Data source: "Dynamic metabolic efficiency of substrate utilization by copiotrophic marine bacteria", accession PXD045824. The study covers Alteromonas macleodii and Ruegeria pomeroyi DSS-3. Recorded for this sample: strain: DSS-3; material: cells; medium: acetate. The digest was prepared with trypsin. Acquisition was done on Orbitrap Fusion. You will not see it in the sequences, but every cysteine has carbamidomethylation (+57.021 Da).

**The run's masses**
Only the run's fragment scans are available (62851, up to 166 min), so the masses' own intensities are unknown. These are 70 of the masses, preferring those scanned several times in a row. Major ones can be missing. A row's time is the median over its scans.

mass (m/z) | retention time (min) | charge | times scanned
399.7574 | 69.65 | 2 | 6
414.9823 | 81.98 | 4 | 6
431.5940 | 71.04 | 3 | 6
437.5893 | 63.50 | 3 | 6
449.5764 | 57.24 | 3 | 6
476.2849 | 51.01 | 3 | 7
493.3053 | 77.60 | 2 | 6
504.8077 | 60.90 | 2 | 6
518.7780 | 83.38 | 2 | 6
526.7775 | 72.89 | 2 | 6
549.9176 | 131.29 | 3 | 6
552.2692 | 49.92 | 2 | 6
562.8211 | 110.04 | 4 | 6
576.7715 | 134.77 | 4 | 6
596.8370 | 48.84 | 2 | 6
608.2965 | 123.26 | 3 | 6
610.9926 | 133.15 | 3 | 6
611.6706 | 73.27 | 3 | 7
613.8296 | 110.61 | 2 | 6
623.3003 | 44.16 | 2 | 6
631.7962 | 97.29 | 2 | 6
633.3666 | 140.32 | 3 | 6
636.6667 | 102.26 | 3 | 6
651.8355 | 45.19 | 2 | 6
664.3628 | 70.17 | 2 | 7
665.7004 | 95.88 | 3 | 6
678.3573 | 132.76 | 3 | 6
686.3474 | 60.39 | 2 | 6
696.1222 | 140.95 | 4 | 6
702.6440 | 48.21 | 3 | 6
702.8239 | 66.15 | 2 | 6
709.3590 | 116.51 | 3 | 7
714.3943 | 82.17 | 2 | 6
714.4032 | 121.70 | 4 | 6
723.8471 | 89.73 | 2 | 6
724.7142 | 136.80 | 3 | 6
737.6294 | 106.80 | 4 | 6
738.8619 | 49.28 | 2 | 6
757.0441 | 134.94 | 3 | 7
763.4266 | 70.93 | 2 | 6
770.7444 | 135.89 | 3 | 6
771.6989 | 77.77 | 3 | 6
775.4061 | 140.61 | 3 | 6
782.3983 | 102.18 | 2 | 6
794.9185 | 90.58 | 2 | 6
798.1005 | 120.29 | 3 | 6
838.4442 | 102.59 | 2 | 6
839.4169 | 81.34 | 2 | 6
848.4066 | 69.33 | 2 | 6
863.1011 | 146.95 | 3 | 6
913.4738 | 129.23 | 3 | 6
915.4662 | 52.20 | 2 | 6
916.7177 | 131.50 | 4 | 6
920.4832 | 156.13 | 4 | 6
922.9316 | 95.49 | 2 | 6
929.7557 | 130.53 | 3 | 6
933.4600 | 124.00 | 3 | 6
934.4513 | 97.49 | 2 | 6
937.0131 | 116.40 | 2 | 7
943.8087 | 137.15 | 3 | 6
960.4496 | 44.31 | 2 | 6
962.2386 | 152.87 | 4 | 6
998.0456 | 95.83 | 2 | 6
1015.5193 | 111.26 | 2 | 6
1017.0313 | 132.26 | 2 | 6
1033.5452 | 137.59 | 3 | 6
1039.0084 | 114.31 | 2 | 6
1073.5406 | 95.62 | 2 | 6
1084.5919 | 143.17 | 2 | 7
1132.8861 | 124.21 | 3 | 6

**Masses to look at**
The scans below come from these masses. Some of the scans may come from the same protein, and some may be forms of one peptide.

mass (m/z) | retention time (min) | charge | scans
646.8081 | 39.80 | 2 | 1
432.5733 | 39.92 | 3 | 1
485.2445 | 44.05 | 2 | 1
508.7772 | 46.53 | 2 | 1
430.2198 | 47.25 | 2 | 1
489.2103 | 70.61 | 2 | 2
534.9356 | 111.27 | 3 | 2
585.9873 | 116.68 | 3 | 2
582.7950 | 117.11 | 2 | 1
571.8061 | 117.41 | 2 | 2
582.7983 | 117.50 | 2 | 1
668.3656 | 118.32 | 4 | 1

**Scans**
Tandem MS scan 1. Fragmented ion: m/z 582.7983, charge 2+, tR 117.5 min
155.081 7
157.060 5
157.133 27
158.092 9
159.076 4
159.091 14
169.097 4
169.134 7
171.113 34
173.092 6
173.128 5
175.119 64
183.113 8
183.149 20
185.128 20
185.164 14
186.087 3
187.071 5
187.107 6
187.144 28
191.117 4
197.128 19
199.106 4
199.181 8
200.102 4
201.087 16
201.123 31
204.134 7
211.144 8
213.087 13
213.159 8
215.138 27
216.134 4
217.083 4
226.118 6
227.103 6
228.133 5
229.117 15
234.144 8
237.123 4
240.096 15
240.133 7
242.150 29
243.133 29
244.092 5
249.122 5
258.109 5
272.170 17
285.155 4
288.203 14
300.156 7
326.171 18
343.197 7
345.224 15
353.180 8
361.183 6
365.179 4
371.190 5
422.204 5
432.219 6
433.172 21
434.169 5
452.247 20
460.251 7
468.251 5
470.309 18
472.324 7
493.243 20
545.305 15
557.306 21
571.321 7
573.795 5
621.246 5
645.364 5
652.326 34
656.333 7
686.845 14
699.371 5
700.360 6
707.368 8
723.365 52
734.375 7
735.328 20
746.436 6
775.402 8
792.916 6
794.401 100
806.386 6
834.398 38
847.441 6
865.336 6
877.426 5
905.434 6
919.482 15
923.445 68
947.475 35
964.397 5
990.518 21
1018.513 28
Putative peptide: GALEAAAEVLAAG and a sodium ion in place of a proton (+21.982 Da), position not fixed by the fragments - 90%
Protein: Serine--glyoxylate transaminase, putative (SPO3029, Q5LP23)
Identified fragments:
* 652.33 = y7
* 723.37 = y8
* 794.40 = y9
* 923.45 = y10
* 242.15 = b3
* 371.19 = b4
* 735.33 = b8
* 834.40 = b9
* 947.48 = b10
* 1018.51 = b11
* 200.10 = y3-H2O
* 905.43 = y10-H2O
* 353.18 = b4-H2O
* 343.20 = a4
* 919.48 = a10
* 990.52 = a11
* 573.80 = precursor-H2O++

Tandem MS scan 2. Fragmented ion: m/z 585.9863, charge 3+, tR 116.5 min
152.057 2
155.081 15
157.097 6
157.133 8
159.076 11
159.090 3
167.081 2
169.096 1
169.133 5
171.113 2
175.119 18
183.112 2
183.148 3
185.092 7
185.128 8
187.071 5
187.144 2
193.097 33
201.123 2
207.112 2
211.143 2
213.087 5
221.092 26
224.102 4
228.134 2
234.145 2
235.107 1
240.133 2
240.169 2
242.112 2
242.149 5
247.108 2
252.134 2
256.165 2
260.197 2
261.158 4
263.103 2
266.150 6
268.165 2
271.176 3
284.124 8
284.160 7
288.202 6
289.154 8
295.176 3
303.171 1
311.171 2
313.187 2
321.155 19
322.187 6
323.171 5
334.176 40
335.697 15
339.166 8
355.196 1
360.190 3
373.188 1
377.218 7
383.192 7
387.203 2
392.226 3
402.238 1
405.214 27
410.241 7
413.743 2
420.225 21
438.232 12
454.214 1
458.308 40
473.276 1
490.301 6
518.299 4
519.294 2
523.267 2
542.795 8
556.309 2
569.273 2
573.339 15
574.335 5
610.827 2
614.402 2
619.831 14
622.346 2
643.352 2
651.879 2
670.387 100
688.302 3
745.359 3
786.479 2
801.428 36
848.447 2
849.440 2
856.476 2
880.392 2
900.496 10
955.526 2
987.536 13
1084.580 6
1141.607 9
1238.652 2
Putative peptide: GYLAIPGPSVMPDAVLR - 99%
Protein: Serine--glyoxylate transaminase, putative (SPO3029, Q5LP23)
Identified fragments:
* 175.12 = y1
* 288.20 = y2
* 458.31 = y4
* 573.34 = y5
* 670.39 = y6
* 335.70 = y6++
* 801.43 = y7
* 900.50 = y8
* 987.54 = y9
* 1084.58 = y10
* 542.80 = y10++
* 1141.61 = y11
* 1238.65 = y12
* 619.83 = y12++
* 221.09 = b2
* 334.18 = b3
* 405.21 = b4
* 518.30 = b5
* 955.53 = b10
* 271.18 = y2-NH3
* 556.31 = y5-NH3
* 610.83 = y12-H2O++
* 387.20 = b4-H2O
* 193.10 = a2
* 377.22 = a4
* 490.30 = a5
* 155.08 = internal-PG
* 157.10 = internal-PS-CO
* 157.13 = internal-LA-CO
* 159.08 = internal-DA-CO
* 167.08 = internal-PS-H2O
* 171.11 = internal-AV
* 183.15 = internal-IP-CO
* 185.09 = internal-PS
* 185.13 = internal-LA
* 187.07 = internal-DA
* 211.14 = internal-IP
* 213.09 = internal-PD
* 224.10 = internal-GPS-H2O
* 242.11 = internal-GPS
* 252.13 = internal-PGP
* 266.15 = internal-PSV-H2O
* 268.17 = internal-IPG
* 284.12 = internal-PDA
* 284.16 = internal-PSV
* 339.17 = internal-PGPS
* 383.19 = internal-PDAV
* 438.23 = internal-PGPSV
* 569.27 = internal-PGPSVM

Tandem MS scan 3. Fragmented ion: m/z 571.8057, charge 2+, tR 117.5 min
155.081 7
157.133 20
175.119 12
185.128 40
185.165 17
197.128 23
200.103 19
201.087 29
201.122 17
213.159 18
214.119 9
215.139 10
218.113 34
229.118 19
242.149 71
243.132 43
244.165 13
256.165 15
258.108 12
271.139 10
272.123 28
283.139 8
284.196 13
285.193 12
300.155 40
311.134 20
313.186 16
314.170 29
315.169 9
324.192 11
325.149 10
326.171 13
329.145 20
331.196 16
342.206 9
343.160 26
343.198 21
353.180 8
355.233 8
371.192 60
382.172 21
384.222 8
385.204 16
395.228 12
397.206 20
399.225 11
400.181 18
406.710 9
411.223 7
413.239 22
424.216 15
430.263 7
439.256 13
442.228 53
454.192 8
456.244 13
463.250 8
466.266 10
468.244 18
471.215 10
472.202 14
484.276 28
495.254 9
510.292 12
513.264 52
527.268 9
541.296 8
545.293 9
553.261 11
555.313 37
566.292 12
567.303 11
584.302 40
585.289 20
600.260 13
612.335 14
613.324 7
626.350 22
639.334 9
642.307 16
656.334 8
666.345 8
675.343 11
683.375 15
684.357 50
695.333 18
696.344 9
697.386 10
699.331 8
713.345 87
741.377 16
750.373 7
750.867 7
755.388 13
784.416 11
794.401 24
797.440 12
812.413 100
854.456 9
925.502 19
Against scan 1, this peptide measures about 21.99 Da lighter. Recurring here: that scan's b3 and b4. Shifted by that mass: scan 1's b8 to 713.35, b9 to 812.41, b10 to 925.50.
Putative peptide: GALEAAAEVLAAG - 99%
Protein: Serine--glyoxylate transaminase, putative (SPO3029, Q5LP23)
Identified fragments:
* 218.11 = y3
* 331.20 = y4
* 430.26 = y5
* 242.15 = b3
* 371.19 = b4
* 442.23 = b5
* 513.26 = b6
* 584.30 = b7
* 713.35 = b8
* 812.41 = b9
* 925.50 = b10
* 200.10 = y3-H2O
* 313.19 = y4-H2O
* 541.30 = y6-H2O
* 612.34 = y7-H2O
* 683.38 = y8-H2O
* 353.18 = b4-H2O
* 424.22 = b5-H2O
* 495.25 = b6-H2O
* 566.29 = b7-H2O
* 695.33 = b8-H2O
* 794.40 = b9-H2O
* 343.20 = a4
* 784.42 = a9
* 214.12 = internal-AAA
* 256.17 = internal-LAA
* 272.12 = internal-EAA
* 284.20 = internal-VLA
* 300.16 = internal-AEV
* 314.17 = internal-ALE
* 343.16 = internal-EAAA
* 355.23 = internal-VLAA
* 385.20 = internal-ALEA
* 413.24 = internal-AEVL

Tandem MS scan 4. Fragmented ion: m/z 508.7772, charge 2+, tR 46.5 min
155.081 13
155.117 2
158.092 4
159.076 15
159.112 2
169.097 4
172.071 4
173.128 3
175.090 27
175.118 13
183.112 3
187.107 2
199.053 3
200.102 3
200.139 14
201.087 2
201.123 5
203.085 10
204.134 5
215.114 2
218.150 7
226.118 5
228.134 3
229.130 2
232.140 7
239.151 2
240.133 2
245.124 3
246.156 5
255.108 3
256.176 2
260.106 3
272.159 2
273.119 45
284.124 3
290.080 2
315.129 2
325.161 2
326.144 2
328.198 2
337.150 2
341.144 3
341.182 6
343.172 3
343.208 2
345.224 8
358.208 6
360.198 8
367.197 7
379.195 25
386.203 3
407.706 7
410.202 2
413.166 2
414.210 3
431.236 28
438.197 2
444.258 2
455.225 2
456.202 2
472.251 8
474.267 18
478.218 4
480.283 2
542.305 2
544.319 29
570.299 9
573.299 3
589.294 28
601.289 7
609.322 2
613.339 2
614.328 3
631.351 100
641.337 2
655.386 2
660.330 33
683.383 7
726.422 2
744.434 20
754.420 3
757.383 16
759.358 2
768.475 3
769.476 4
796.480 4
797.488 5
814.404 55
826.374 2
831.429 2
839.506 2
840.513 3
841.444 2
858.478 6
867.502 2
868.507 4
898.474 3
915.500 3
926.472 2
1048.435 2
Putative peptide: TGNISLAQGR - 99%
Protein: Serine--glyoxylate transaminase, putative (SPO3029, Q5LP23)
Identified fragments:
* 175.12 = y1
* 232.14 = y2
* 360.20 = y3
* 431.24 = y4
* 544.32 = y5
* 631.35 = y6
* 744.43 = y7
* 858.48 = y8
* 915.50 = y9
* 159.08 = b2
* 273.12 = b3
* 386.20 = b4
* 158.09 = y1-NH3
* 215.11 = y2-NH3
* 343.17 = y3-NH3
* 414.21 = y4-NH3
* 613.34 = y6-H2O
* 614.33 = y6-NH3
* 726.42 = y7-H2O
* 841.44 = y8-NH3
* 898.47 = y9-NH3
* 255.11 = b3-H2O
* 455.23 = b5-H2O
* 245.12 = a3
* 358.21 = a4
* 172.07 = internal-GN
* 173.13 = internal-IS-CO
* 183.11 = internal-IS-H2O
* 200.10 = internal-AQ
* 200.14 = internal-NI-CO
* 201.12 = internal-IS
* 228.13 = internal-NI
* 272.16 = internal-SLA
Likely also present: AMGPADEVAR, charge 2, m/z 508.75; its peaks: b2 203.09, y2 246.16, b3 260.11, y3 345.22, y4 474.27, y5 589.29, y6 660.33, y7 757.38, y8 814.40

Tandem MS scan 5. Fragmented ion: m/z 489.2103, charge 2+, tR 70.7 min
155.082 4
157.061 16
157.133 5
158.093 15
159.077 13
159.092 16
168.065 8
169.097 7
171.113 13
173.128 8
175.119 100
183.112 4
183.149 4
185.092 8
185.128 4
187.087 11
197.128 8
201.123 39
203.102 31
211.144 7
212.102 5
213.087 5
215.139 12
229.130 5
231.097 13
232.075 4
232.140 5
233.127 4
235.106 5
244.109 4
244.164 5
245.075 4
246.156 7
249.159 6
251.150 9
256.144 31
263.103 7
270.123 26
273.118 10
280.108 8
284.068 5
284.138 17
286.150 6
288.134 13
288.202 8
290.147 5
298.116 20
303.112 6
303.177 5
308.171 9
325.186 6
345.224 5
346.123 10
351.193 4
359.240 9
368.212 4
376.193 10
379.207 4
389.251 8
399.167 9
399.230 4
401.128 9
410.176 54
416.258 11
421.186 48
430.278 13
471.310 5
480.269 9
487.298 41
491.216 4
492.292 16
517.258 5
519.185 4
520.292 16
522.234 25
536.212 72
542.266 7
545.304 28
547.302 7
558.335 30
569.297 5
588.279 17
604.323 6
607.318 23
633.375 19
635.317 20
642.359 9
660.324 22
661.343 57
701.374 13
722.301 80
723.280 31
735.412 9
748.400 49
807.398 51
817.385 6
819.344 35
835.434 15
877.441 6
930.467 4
Putative peptide: SAPWDMDR - 99%
Protein: Serine--glyoxylate transaminase, putative (SPO3029, Q5LP23)
Identified fragments:
* 175.12 = y1
* 290.15 = y2
* 421.19 = y3
* 536.21 = y4
* 819.34 = y6
* 410.18 = y6++
* 159.08 = b2
* 158.09 = y1-NH3
* 273.12 = y2-NH3
* 519.19 = y4-NH3
* 399.17 = internal-PWD
* 159.09 = immonium W
Likely also present: TEDLMTIR, charge 2, m/z 489.75; its peaks: b2 231.10, y2 288.20, b3 346.12, y3 389.25, y4 520.29, y5 633.38, y6 748.40, y7 877.44

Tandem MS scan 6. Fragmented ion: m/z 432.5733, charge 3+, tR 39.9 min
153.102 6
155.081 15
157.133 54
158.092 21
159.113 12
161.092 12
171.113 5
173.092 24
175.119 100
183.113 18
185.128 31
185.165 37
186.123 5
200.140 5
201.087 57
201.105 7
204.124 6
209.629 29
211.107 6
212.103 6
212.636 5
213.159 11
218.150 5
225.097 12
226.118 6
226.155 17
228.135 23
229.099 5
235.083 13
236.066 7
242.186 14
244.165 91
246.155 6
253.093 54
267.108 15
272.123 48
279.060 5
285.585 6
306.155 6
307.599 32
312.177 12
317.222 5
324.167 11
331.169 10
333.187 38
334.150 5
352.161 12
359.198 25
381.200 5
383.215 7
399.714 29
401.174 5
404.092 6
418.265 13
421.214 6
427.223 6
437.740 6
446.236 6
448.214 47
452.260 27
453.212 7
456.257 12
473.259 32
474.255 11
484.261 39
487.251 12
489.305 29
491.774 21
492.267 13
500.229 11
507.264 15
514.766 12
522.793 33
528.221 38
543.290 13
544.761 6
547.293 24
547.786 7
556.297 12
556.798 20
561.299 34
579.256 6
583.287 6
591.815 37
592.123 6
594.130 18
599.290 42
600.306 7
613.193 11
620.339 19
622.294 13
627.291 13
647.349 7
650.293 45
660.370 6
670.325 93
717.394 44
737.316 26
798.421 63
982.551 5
Putative peptide: IAEALKADTAHR - 99%
Protein: Serine--glyoxylate transaminase, putative (SPO3029, Q5LP23)
Identified fragments:
* 175.12 = y1
* 312.18 = y2
* 383.22 = y3
* 484.26 = y4
* 599.29 = y5
* 670.33 = y6
* 798.42 = y7
* 399.71 = y7++
* 456.26 = y8++
* 982.55 = y9
* 491.77 = y9++
* 556.30 = y10++
* 591.82 = y11++
* 185.13 = b2
* 561.30 = b11++
* 158.09 = y1-NH3
* 547.29 = y10-H2O++
* 547.79 = y10-NH3++
* 157.13 = a2
* 272.12 = internal-AEA
Likely also present: KSVHEPMATGLK, charge 3, m/z 433.24; its peaks: y4 418.27, b4 452.26, y5 489.31, y6 620.34, y7 717.39

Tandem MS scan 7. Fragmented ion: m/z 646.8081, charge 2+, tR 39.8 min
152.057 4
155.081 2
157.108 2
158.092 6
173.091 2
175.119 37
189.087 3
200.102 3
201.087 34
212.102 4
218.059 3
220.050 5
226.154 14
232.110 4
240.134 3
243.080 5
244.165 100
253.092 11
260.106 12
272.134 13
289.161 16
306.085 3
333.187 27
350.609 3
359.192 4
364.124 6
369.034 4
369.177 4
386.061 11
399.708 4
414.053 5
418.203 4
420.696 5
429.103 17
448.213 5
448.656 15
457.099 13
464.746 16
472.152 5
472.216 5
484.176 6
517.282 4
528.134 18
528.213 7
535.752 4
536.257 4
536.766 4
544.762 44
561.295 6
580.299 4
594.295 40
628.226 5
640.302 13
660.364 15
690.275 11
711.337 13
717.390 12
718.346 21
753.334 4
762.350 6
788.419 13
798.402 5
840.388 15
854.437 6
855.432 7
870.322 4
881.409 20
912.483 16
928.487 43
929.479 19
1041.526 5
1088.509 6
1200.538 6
Putative peptide: no reliable match

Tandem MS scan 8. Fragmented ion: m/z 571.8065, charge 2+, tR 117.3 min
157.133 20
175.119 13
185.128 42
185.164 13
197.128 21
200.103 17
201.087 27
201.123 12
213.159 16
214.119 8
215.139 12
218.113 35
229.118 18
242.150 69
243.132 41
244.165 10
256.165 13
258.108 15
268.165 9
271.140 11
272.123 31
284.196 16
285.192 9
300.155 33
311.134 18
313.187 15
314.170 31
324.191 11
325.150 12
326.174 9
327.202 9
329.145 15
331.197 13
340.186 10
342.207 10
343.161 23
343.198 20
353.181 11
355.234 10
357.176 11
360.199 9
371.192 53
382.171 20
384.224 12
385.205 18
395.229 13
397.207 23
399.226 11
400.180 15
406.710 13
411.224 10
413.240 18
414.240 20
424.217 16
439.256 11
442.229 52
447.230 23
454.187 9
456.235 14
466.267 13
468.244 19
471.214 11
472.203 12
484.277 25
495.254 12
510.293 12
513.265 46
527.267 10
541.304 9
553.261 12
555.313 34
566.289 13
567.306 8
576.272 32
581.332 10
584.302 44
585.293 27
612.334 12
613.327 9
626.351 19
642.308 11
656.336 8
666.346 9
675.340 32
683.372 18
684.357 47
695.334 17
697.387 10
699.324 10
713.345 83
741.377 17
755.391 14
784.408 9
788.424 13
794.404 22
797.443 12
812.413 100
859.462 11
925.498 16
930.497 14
The same precursor as scan 3 and at about the same time. Recurring here: that scan's b5, b6, b7, b8, b9, b10, y3 and y4.
Putative peptide: GALEAAAEVLAAG - 99%
Protein: Serine--glyoxylate transaminase, putative (SPO3029, Q5LP23)
Identified fragments:
* 218.11 = y3
* 331.20 = y4
* 242.15 = b3
* 371.19 = b4
* 442.23 = b5
* 513.27 = b6
* 584.30 = b7
* 713.35 = b8
* 812.41 = b9
* 925.50 = b10
* 200.10 = y3-H2O
* 313.19 = y4-H2O
* 612.33 = y7-H2O
* 683.37 = y8-H2O
* 353.18 = b4-H2O
* 424.22 = b5-H2O
* 495.25 = b6-H2O
* 566.29 = b7-H2O
* 695.33 = b8-H2O
* 794.40 = b9-H2O
* 343.20 = a4
* 214.12 = internal-AAA
* 256.17 = internal-LAA
* 272.12 = internal-EAA
* 284.20 = internal-VLA
* 300.16 = internal-AEV
* 314.17 = internal-ALE
* 343.16 = internal-EAAA
* 355.23 = internal-VLAA
* 385.21 = internal-ALEA
* 413.24 = internal-AEVL
Likely also present: TTTAINLAAALVESGQR, charge 3, m/z 572.65; its peaks: y1 175.12, y3 360.20, y4 447.23, y5 576.27, y6 675.34, y7 788.42, y8 859.46, y9 930.50

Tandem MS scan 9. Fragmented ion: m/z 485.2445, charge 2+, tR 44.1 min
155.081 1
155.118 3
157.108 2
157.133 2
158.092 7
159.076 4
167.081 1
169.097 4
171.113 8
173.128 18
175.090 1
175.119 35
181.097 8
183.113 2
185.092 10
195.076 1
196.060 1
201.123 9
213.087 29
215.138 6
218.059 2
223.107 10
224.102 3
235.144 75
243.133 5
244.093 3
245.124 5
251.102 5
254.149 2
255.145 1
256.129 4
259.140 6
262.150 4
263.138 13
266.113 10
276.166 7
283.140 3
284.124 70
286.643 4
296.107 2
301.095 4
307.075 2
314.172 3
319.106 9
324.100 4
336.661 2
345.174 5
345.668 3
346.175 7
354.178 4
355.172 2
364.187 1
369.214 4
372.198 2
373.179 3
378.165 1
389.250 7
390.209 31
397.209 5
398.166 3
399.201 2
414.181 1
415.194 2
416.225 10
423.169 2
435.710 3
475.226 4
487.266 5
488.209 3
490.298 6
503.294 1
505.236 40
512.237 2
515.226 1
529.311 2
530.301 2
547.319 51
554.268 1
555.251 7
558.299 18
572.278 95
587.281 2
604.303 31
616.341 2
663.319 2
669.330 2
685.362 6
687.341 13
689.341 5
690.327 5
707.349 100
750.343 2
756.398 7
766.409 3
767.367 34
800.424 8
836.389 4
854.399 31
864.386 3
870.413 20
Putative peptide: VYCGTLTR - 99%
Protein: Phosphoglycerate mutase family protein (SPO3305, Q5LNA7)
Identified fragments:
* 175.12 = y1
* 276.17 = y2
* 389.25 = y3
* 490.30 = y4
* 547.32 = y5
* 707.35 = y6
* 354.18 = y6++
* 870.41 = y7
* 435.71 = y7++
* 263.14 = b2
* 423.17 = b3
* 157.11 = y1-H2O
* 158.09 = y1-NH3
* 259.14 = y2-NH3
* 529.31 = y5-H2O
* 689.34 = y6-H2O
* 690.33 = y6-NH3
* 345.17 = y6-H2O++
* 345.67 = y6-NH3++
* 235.14 = a2
* 301.10 = internal-CGT-H2O
* 319.11 = internal-CGT
Likely also present: AVLEAAPSGR, charge 2, m/z 485.77; its peaks: b2 171.11, y4 416.23, y6 558.30, y7 687.34, y8 800.42

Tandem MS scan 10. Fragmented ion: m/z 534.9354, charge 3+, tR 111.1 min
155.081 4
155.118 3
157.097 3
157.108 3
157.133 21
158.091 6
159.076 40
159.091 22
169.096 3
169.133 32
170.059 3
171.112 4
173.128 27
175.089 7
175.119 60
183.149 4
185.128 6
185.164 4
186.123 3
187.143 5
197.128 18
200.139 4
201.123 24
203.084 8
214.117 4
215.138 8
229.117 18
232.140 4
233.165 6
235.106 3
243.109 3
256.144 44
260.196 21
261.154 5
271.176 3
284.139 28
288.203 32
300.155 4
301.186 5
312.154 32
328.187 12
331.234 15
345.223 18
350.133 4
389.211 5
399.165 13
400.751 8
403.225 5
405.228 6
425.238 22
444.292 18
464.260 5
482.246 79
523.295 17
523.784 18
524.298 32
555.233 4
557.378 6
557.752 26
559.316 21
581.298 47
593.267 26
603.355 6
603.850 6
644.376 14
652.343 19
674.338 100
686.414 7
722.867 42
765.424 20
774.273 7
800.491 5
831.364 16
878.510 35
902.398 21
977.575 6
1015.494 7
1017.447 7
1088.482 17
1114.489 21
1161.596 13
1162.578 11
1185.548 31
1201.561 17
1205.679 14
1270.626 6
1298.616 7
Relative to scan 5, the neutral mass is about 625.38 Da heavier. Shared peaks include that scan's b2. Shifted by that mass, divided by the ion's charge: scan 5's y1 to 800.49 (y7 here), y4 to 1161.60 (y10 here), y6++ to 722.87 (y12++ here).
Putative peptide: SAPWDMDRIAEALK - 99%
Protein: Serine--glyoxylate transaminase, putative (SPO3029, Q5LP23)
Identified fragments:
* 260.20 = y2
* 331.23 = y3
* 800.49 = y7
* 400.75 = y7++
* 523.78 = y9++
* 1161.60 = y10
* 581.30 = y10++
* 674.34 = y11++
* 722.87 = y12++
* 482.25 = y12+++
* 159.08 = b2
* 399.17 = internal-PWD
* 159.09 = immonium W
Likely also present: LSPVDLVLIEGYKR, charge 3, m/z 534.65; its peaks: y1 175.12, b2 201.12, y4 523.30, y5 652.34, y6 765.42, y7 878.51, y8 977.58, y10 1205.68

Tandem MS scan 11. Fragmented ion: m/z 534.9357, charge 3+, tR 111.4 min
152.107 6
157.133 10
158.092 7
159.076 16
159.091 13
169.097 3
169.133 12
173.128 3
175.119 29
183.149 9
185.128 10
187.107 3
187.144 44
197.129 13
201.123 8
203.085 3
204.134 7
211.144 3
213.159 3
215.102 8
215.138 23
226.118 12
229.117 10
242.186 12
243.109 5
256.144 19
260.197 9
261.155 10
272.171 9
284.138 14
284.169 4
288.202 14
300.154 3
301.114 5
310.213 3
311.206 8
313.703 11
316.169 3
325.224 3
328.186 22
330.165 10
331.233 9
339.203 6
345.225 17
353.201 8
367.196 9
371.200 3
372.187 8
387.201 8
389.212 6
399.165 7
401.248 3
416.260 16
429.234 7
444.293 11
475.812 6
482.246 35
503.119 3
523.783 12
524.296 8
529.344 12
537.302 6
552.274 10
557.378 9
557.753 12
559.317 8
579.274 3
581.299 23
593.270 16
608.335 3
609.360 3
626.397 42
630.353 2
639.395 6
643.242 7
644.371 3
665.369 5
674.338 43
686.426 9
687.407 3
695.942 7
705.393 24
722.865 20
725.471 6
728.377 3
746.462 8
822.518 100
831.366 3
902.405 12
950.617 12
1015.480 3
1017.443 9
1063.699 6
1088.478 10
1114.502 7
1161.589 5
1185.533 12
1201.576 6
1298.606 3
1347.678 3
The same precursor as scan 10 and at about the same time. Shared peaks include scan 10's y2, y3, y9++, y10, y10++, y11++, y12++ and y12+++.
Putative peptide: SAPWDMDRIAEALK - 90%
Protein: Serine--glyoxylate transaminase, putative (SPO3029, Q5LP23)
Identified fragments:
* 260.20 = y2
* 331.23 = y3
* 523.78 = y9++
* 1161.59 = y10
* 581.30 = y10++
* 1347.68 = y11
* 674.34 = y11++
* 722.87 = y12++
* 482.25 = y12+++
* 159.08 = b2
* 242.19 = y2-H2O
* 159.09 = immonium W
Likely also present: LTLDVLKPVPLAGIR, charge 3, m/z 535.67; its peaks: y1 175.12, b2 215.14, y2 288.20, y3 345.23, y4 416.26, y5 529.34, y6 626.40, y8 822.52, y9 950.62, y10 1063.70

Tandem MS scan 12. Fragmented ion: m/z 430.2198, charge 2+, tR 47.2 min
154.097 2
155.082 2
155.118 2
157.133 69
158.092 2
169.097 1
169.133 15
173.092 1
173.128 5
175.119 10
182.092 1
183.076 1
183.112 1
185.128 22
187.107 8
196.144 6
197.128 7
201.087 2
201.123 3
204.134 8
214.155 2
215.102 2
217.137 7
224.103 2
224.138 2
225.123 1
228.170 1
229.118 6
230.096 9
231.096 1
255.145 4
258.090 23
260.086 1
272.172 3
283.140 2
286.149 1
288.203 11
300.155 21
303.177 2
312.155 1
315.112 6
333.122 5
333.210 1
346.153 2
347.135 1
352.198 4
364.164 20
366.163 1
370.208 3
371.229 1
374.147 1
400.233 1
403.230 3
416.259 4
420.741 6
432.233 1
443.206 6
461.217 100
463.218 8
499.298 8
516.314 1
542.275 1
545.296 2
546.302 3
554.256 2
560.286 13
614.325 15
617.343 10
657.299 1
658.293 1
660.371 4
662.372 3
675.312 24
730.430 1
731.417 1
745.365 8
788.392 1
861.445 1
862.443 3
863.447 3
Putative peptide: ALDVPCGK - 99%
Protein: Serine--glyoxylate transaminase, putative (SPO3029, Q5LP23)
Identified fragments:
* 204.13 = y2
* 364.16 = y3
* 461.22 = y4
* 560.29 = y5
* 675.31 = y6
* 788.39 = y7
* 185.13 = b2
* 300.16 = b3
* 187.11 = y2-NH3
* 346.15 = y3-H2O
* 347.14 = y3-NH3
* 443.21 = y4-H2O
* 657.30 = y6-H2O
* 157.13 = a2
* 169.13 = internal-VP-CO
* 197.13 = internal-VP
* 201.12 = internal-LD-CO
* 215.10 = internal-DV
* 229.12 = internal-LD
* 230.10 = internal-PC-CO
* 258.09 = internal-PC
* 312.16 = internal-DVP
* 315.11 = internal-PCG

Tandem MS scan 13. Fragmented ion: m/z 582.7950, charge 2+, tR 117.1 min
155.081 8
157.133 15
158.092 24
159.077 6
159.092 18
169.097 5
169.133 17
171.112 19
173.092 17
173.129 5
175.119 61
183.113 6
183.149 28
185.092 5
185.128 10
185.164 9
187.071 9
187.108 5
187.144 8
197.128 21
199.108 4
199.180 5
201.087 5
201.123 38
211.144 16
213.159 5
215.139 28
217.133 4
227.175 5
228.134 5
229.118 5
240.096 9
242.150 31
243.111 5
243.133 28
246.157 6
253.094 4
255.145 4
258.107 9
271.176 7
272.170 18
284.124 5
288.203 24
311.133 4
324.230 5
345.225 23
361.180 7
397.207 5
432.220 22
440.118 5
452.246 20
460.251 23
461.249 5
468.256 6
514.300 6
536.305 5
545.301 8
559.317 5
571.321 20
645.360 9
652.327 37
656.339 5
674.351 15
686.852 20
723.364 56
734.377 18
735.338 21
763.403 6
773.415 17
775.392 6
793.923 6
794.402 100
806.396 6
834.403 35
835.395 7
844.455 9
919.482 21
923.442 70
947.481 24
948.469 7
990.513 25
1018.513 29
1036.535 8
Same precursor as scan 1 and at about the same time. Recurring here: scan 1's b3, b9, b10, b11, y7, y8, y9 and y10.
Putative peptide: GALEAAAEVLAAG + a sodium ion in place of a proton (+21.982 Da) (site open) - 90%
Protein: Serine--glyoxylate transaminase, putative (SPO3029, Q5LP23)
Identified fragments:
* 652.33 = y7
* 723.36 = y8
* 794.40 = y9
* 923.44 = y10
* 1036.54 = y11
* 242.15 = b3
* 834.40 = b9
* 947.48 = b10
* 1018.51 = b11
* 806.40 = a9
* 919.48 = a10

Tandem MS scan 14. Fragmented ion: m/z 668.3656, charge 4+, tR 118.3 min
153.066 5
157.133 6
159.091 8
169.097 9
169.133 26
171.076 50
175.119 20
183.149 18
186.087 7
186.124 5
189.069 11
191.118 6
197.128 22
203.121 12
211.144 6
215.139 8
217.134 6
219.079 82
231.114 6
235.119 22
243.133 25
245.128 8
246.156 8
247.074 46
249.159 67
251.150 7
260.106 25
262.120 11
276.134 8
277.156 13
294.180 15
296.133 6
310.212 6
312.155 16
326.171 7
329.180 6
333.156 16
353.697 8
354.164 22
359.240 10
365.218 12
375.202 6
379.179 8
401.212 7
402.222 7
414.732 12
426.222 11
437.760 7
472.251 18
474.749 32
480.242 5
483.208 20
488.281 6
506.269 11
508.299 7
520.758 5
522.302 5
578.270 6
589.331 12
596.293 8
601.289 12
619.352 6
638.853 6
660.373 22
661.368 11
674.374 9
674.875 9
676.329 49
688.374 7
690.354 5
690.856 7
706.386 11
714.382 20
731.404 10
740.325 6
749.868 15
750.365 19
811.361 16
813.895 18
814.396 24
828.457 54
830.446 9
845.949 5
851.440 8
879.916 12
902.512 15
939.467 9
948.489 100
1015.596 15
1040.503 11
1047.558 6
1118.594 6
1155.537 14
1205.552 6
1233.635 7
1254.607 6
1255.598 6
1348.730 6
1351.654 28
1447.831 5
Putative peptide: LYPIGTHLSPVLFNAVPHLEAPER - 90%
Protein: Phosphoglycerate mutase family protein (SPO3305, Q5LNA7)
Identified fragments:
* 175.12 = y1
* 401.21 = y3
* 472.25 = y4
* 601.29 = y5
* 714.38 = y6
* 851.44 = y7
* 426.22 = y7++
* 948.49 = y8
* 474.75 = y8++
* 1047.56 = y9
* 1118.59 = y10
* 690.35 = y12++
* 277.16 = b2
* 249.16 = a2
* 296.13 = internal-GTH
* 310.21 = internal-PVL
* 333.16 = internal-FNA
* 375.20 = internal-LFN
* 506.27 = internal-PIGTH
* 619.35 = internal-PIGTHL
* 690.86 = y12++ isotope

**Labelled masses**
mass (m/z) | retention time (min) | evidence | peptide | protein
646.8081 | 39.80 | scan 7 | unlabelled | -
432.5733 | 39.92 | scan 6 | IAEALKADTAHR | Serine--glyoxylate transaminase, putative (Q5LP23)
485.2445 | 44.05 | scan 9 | VYCGTLTR | Phosphoglycerate mutase family protein (Q5LNA7)
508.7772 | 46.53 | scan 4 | TGNISLAQGR | Serine--glyoxylate transaminase, putative (Q5LP23)
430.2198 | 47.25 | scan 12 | ALDVPCGK | Serine--glyoxylate transaminase, putative (Q5LP23)
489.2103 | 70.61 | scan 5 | SAPWDMDR | Serine--glyoxylate transaminase, putative (Q5LP23)
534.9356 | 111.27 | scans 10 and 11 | SAPWDMDRIAEALK | Serine--glyoxylate transaminase, putative (Q5LP23)
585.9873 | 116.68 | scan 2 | GYLAIPGPSVMPDAVLR | Serine--glyoxylate transaminase, putative (Q5LP23)
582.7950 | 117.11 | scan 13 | GALEAAAEVLAAG, carrying a sodium ion in place of a proton (+21.982 Da) at an undetermined site | Serine--glyoxylate transaminase, putative (Q5LP23)
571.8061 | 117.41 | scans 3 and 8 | GALEAAAEVLAAG | Serine--glyoxylate transaminase, putative (Q5LP23)
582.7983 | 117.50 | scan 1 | GALEAAAEVLAAG plus a sodium ion in place of a proton (+21.982 Da), site not determined | Serine--glyoxylate transaminase, putative (Q5LP23)
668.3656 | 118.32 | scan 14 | LYPIGTHLSPVLFNAVPHLEAPER | Phosphoglycerate mutase family protein (Q5LNA7)

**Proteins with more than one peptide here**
- Scans 1, 2, 3, 4, 5, 6, 8, 10, 11, 12 and 13: 7 peptides of Serine--glyoxylate transaminase, putative (SPO3029, Q5LP23). These scans cover residues 2-28, 119-138 and 382-402 of its 402 residues.
- Scans 9 and 14: 2 peptides of Phosphoglycerate mutase family protein (SPO3305, Q5LNA7). These scans cover residues 50-57 and 186-209 of its 216 residues.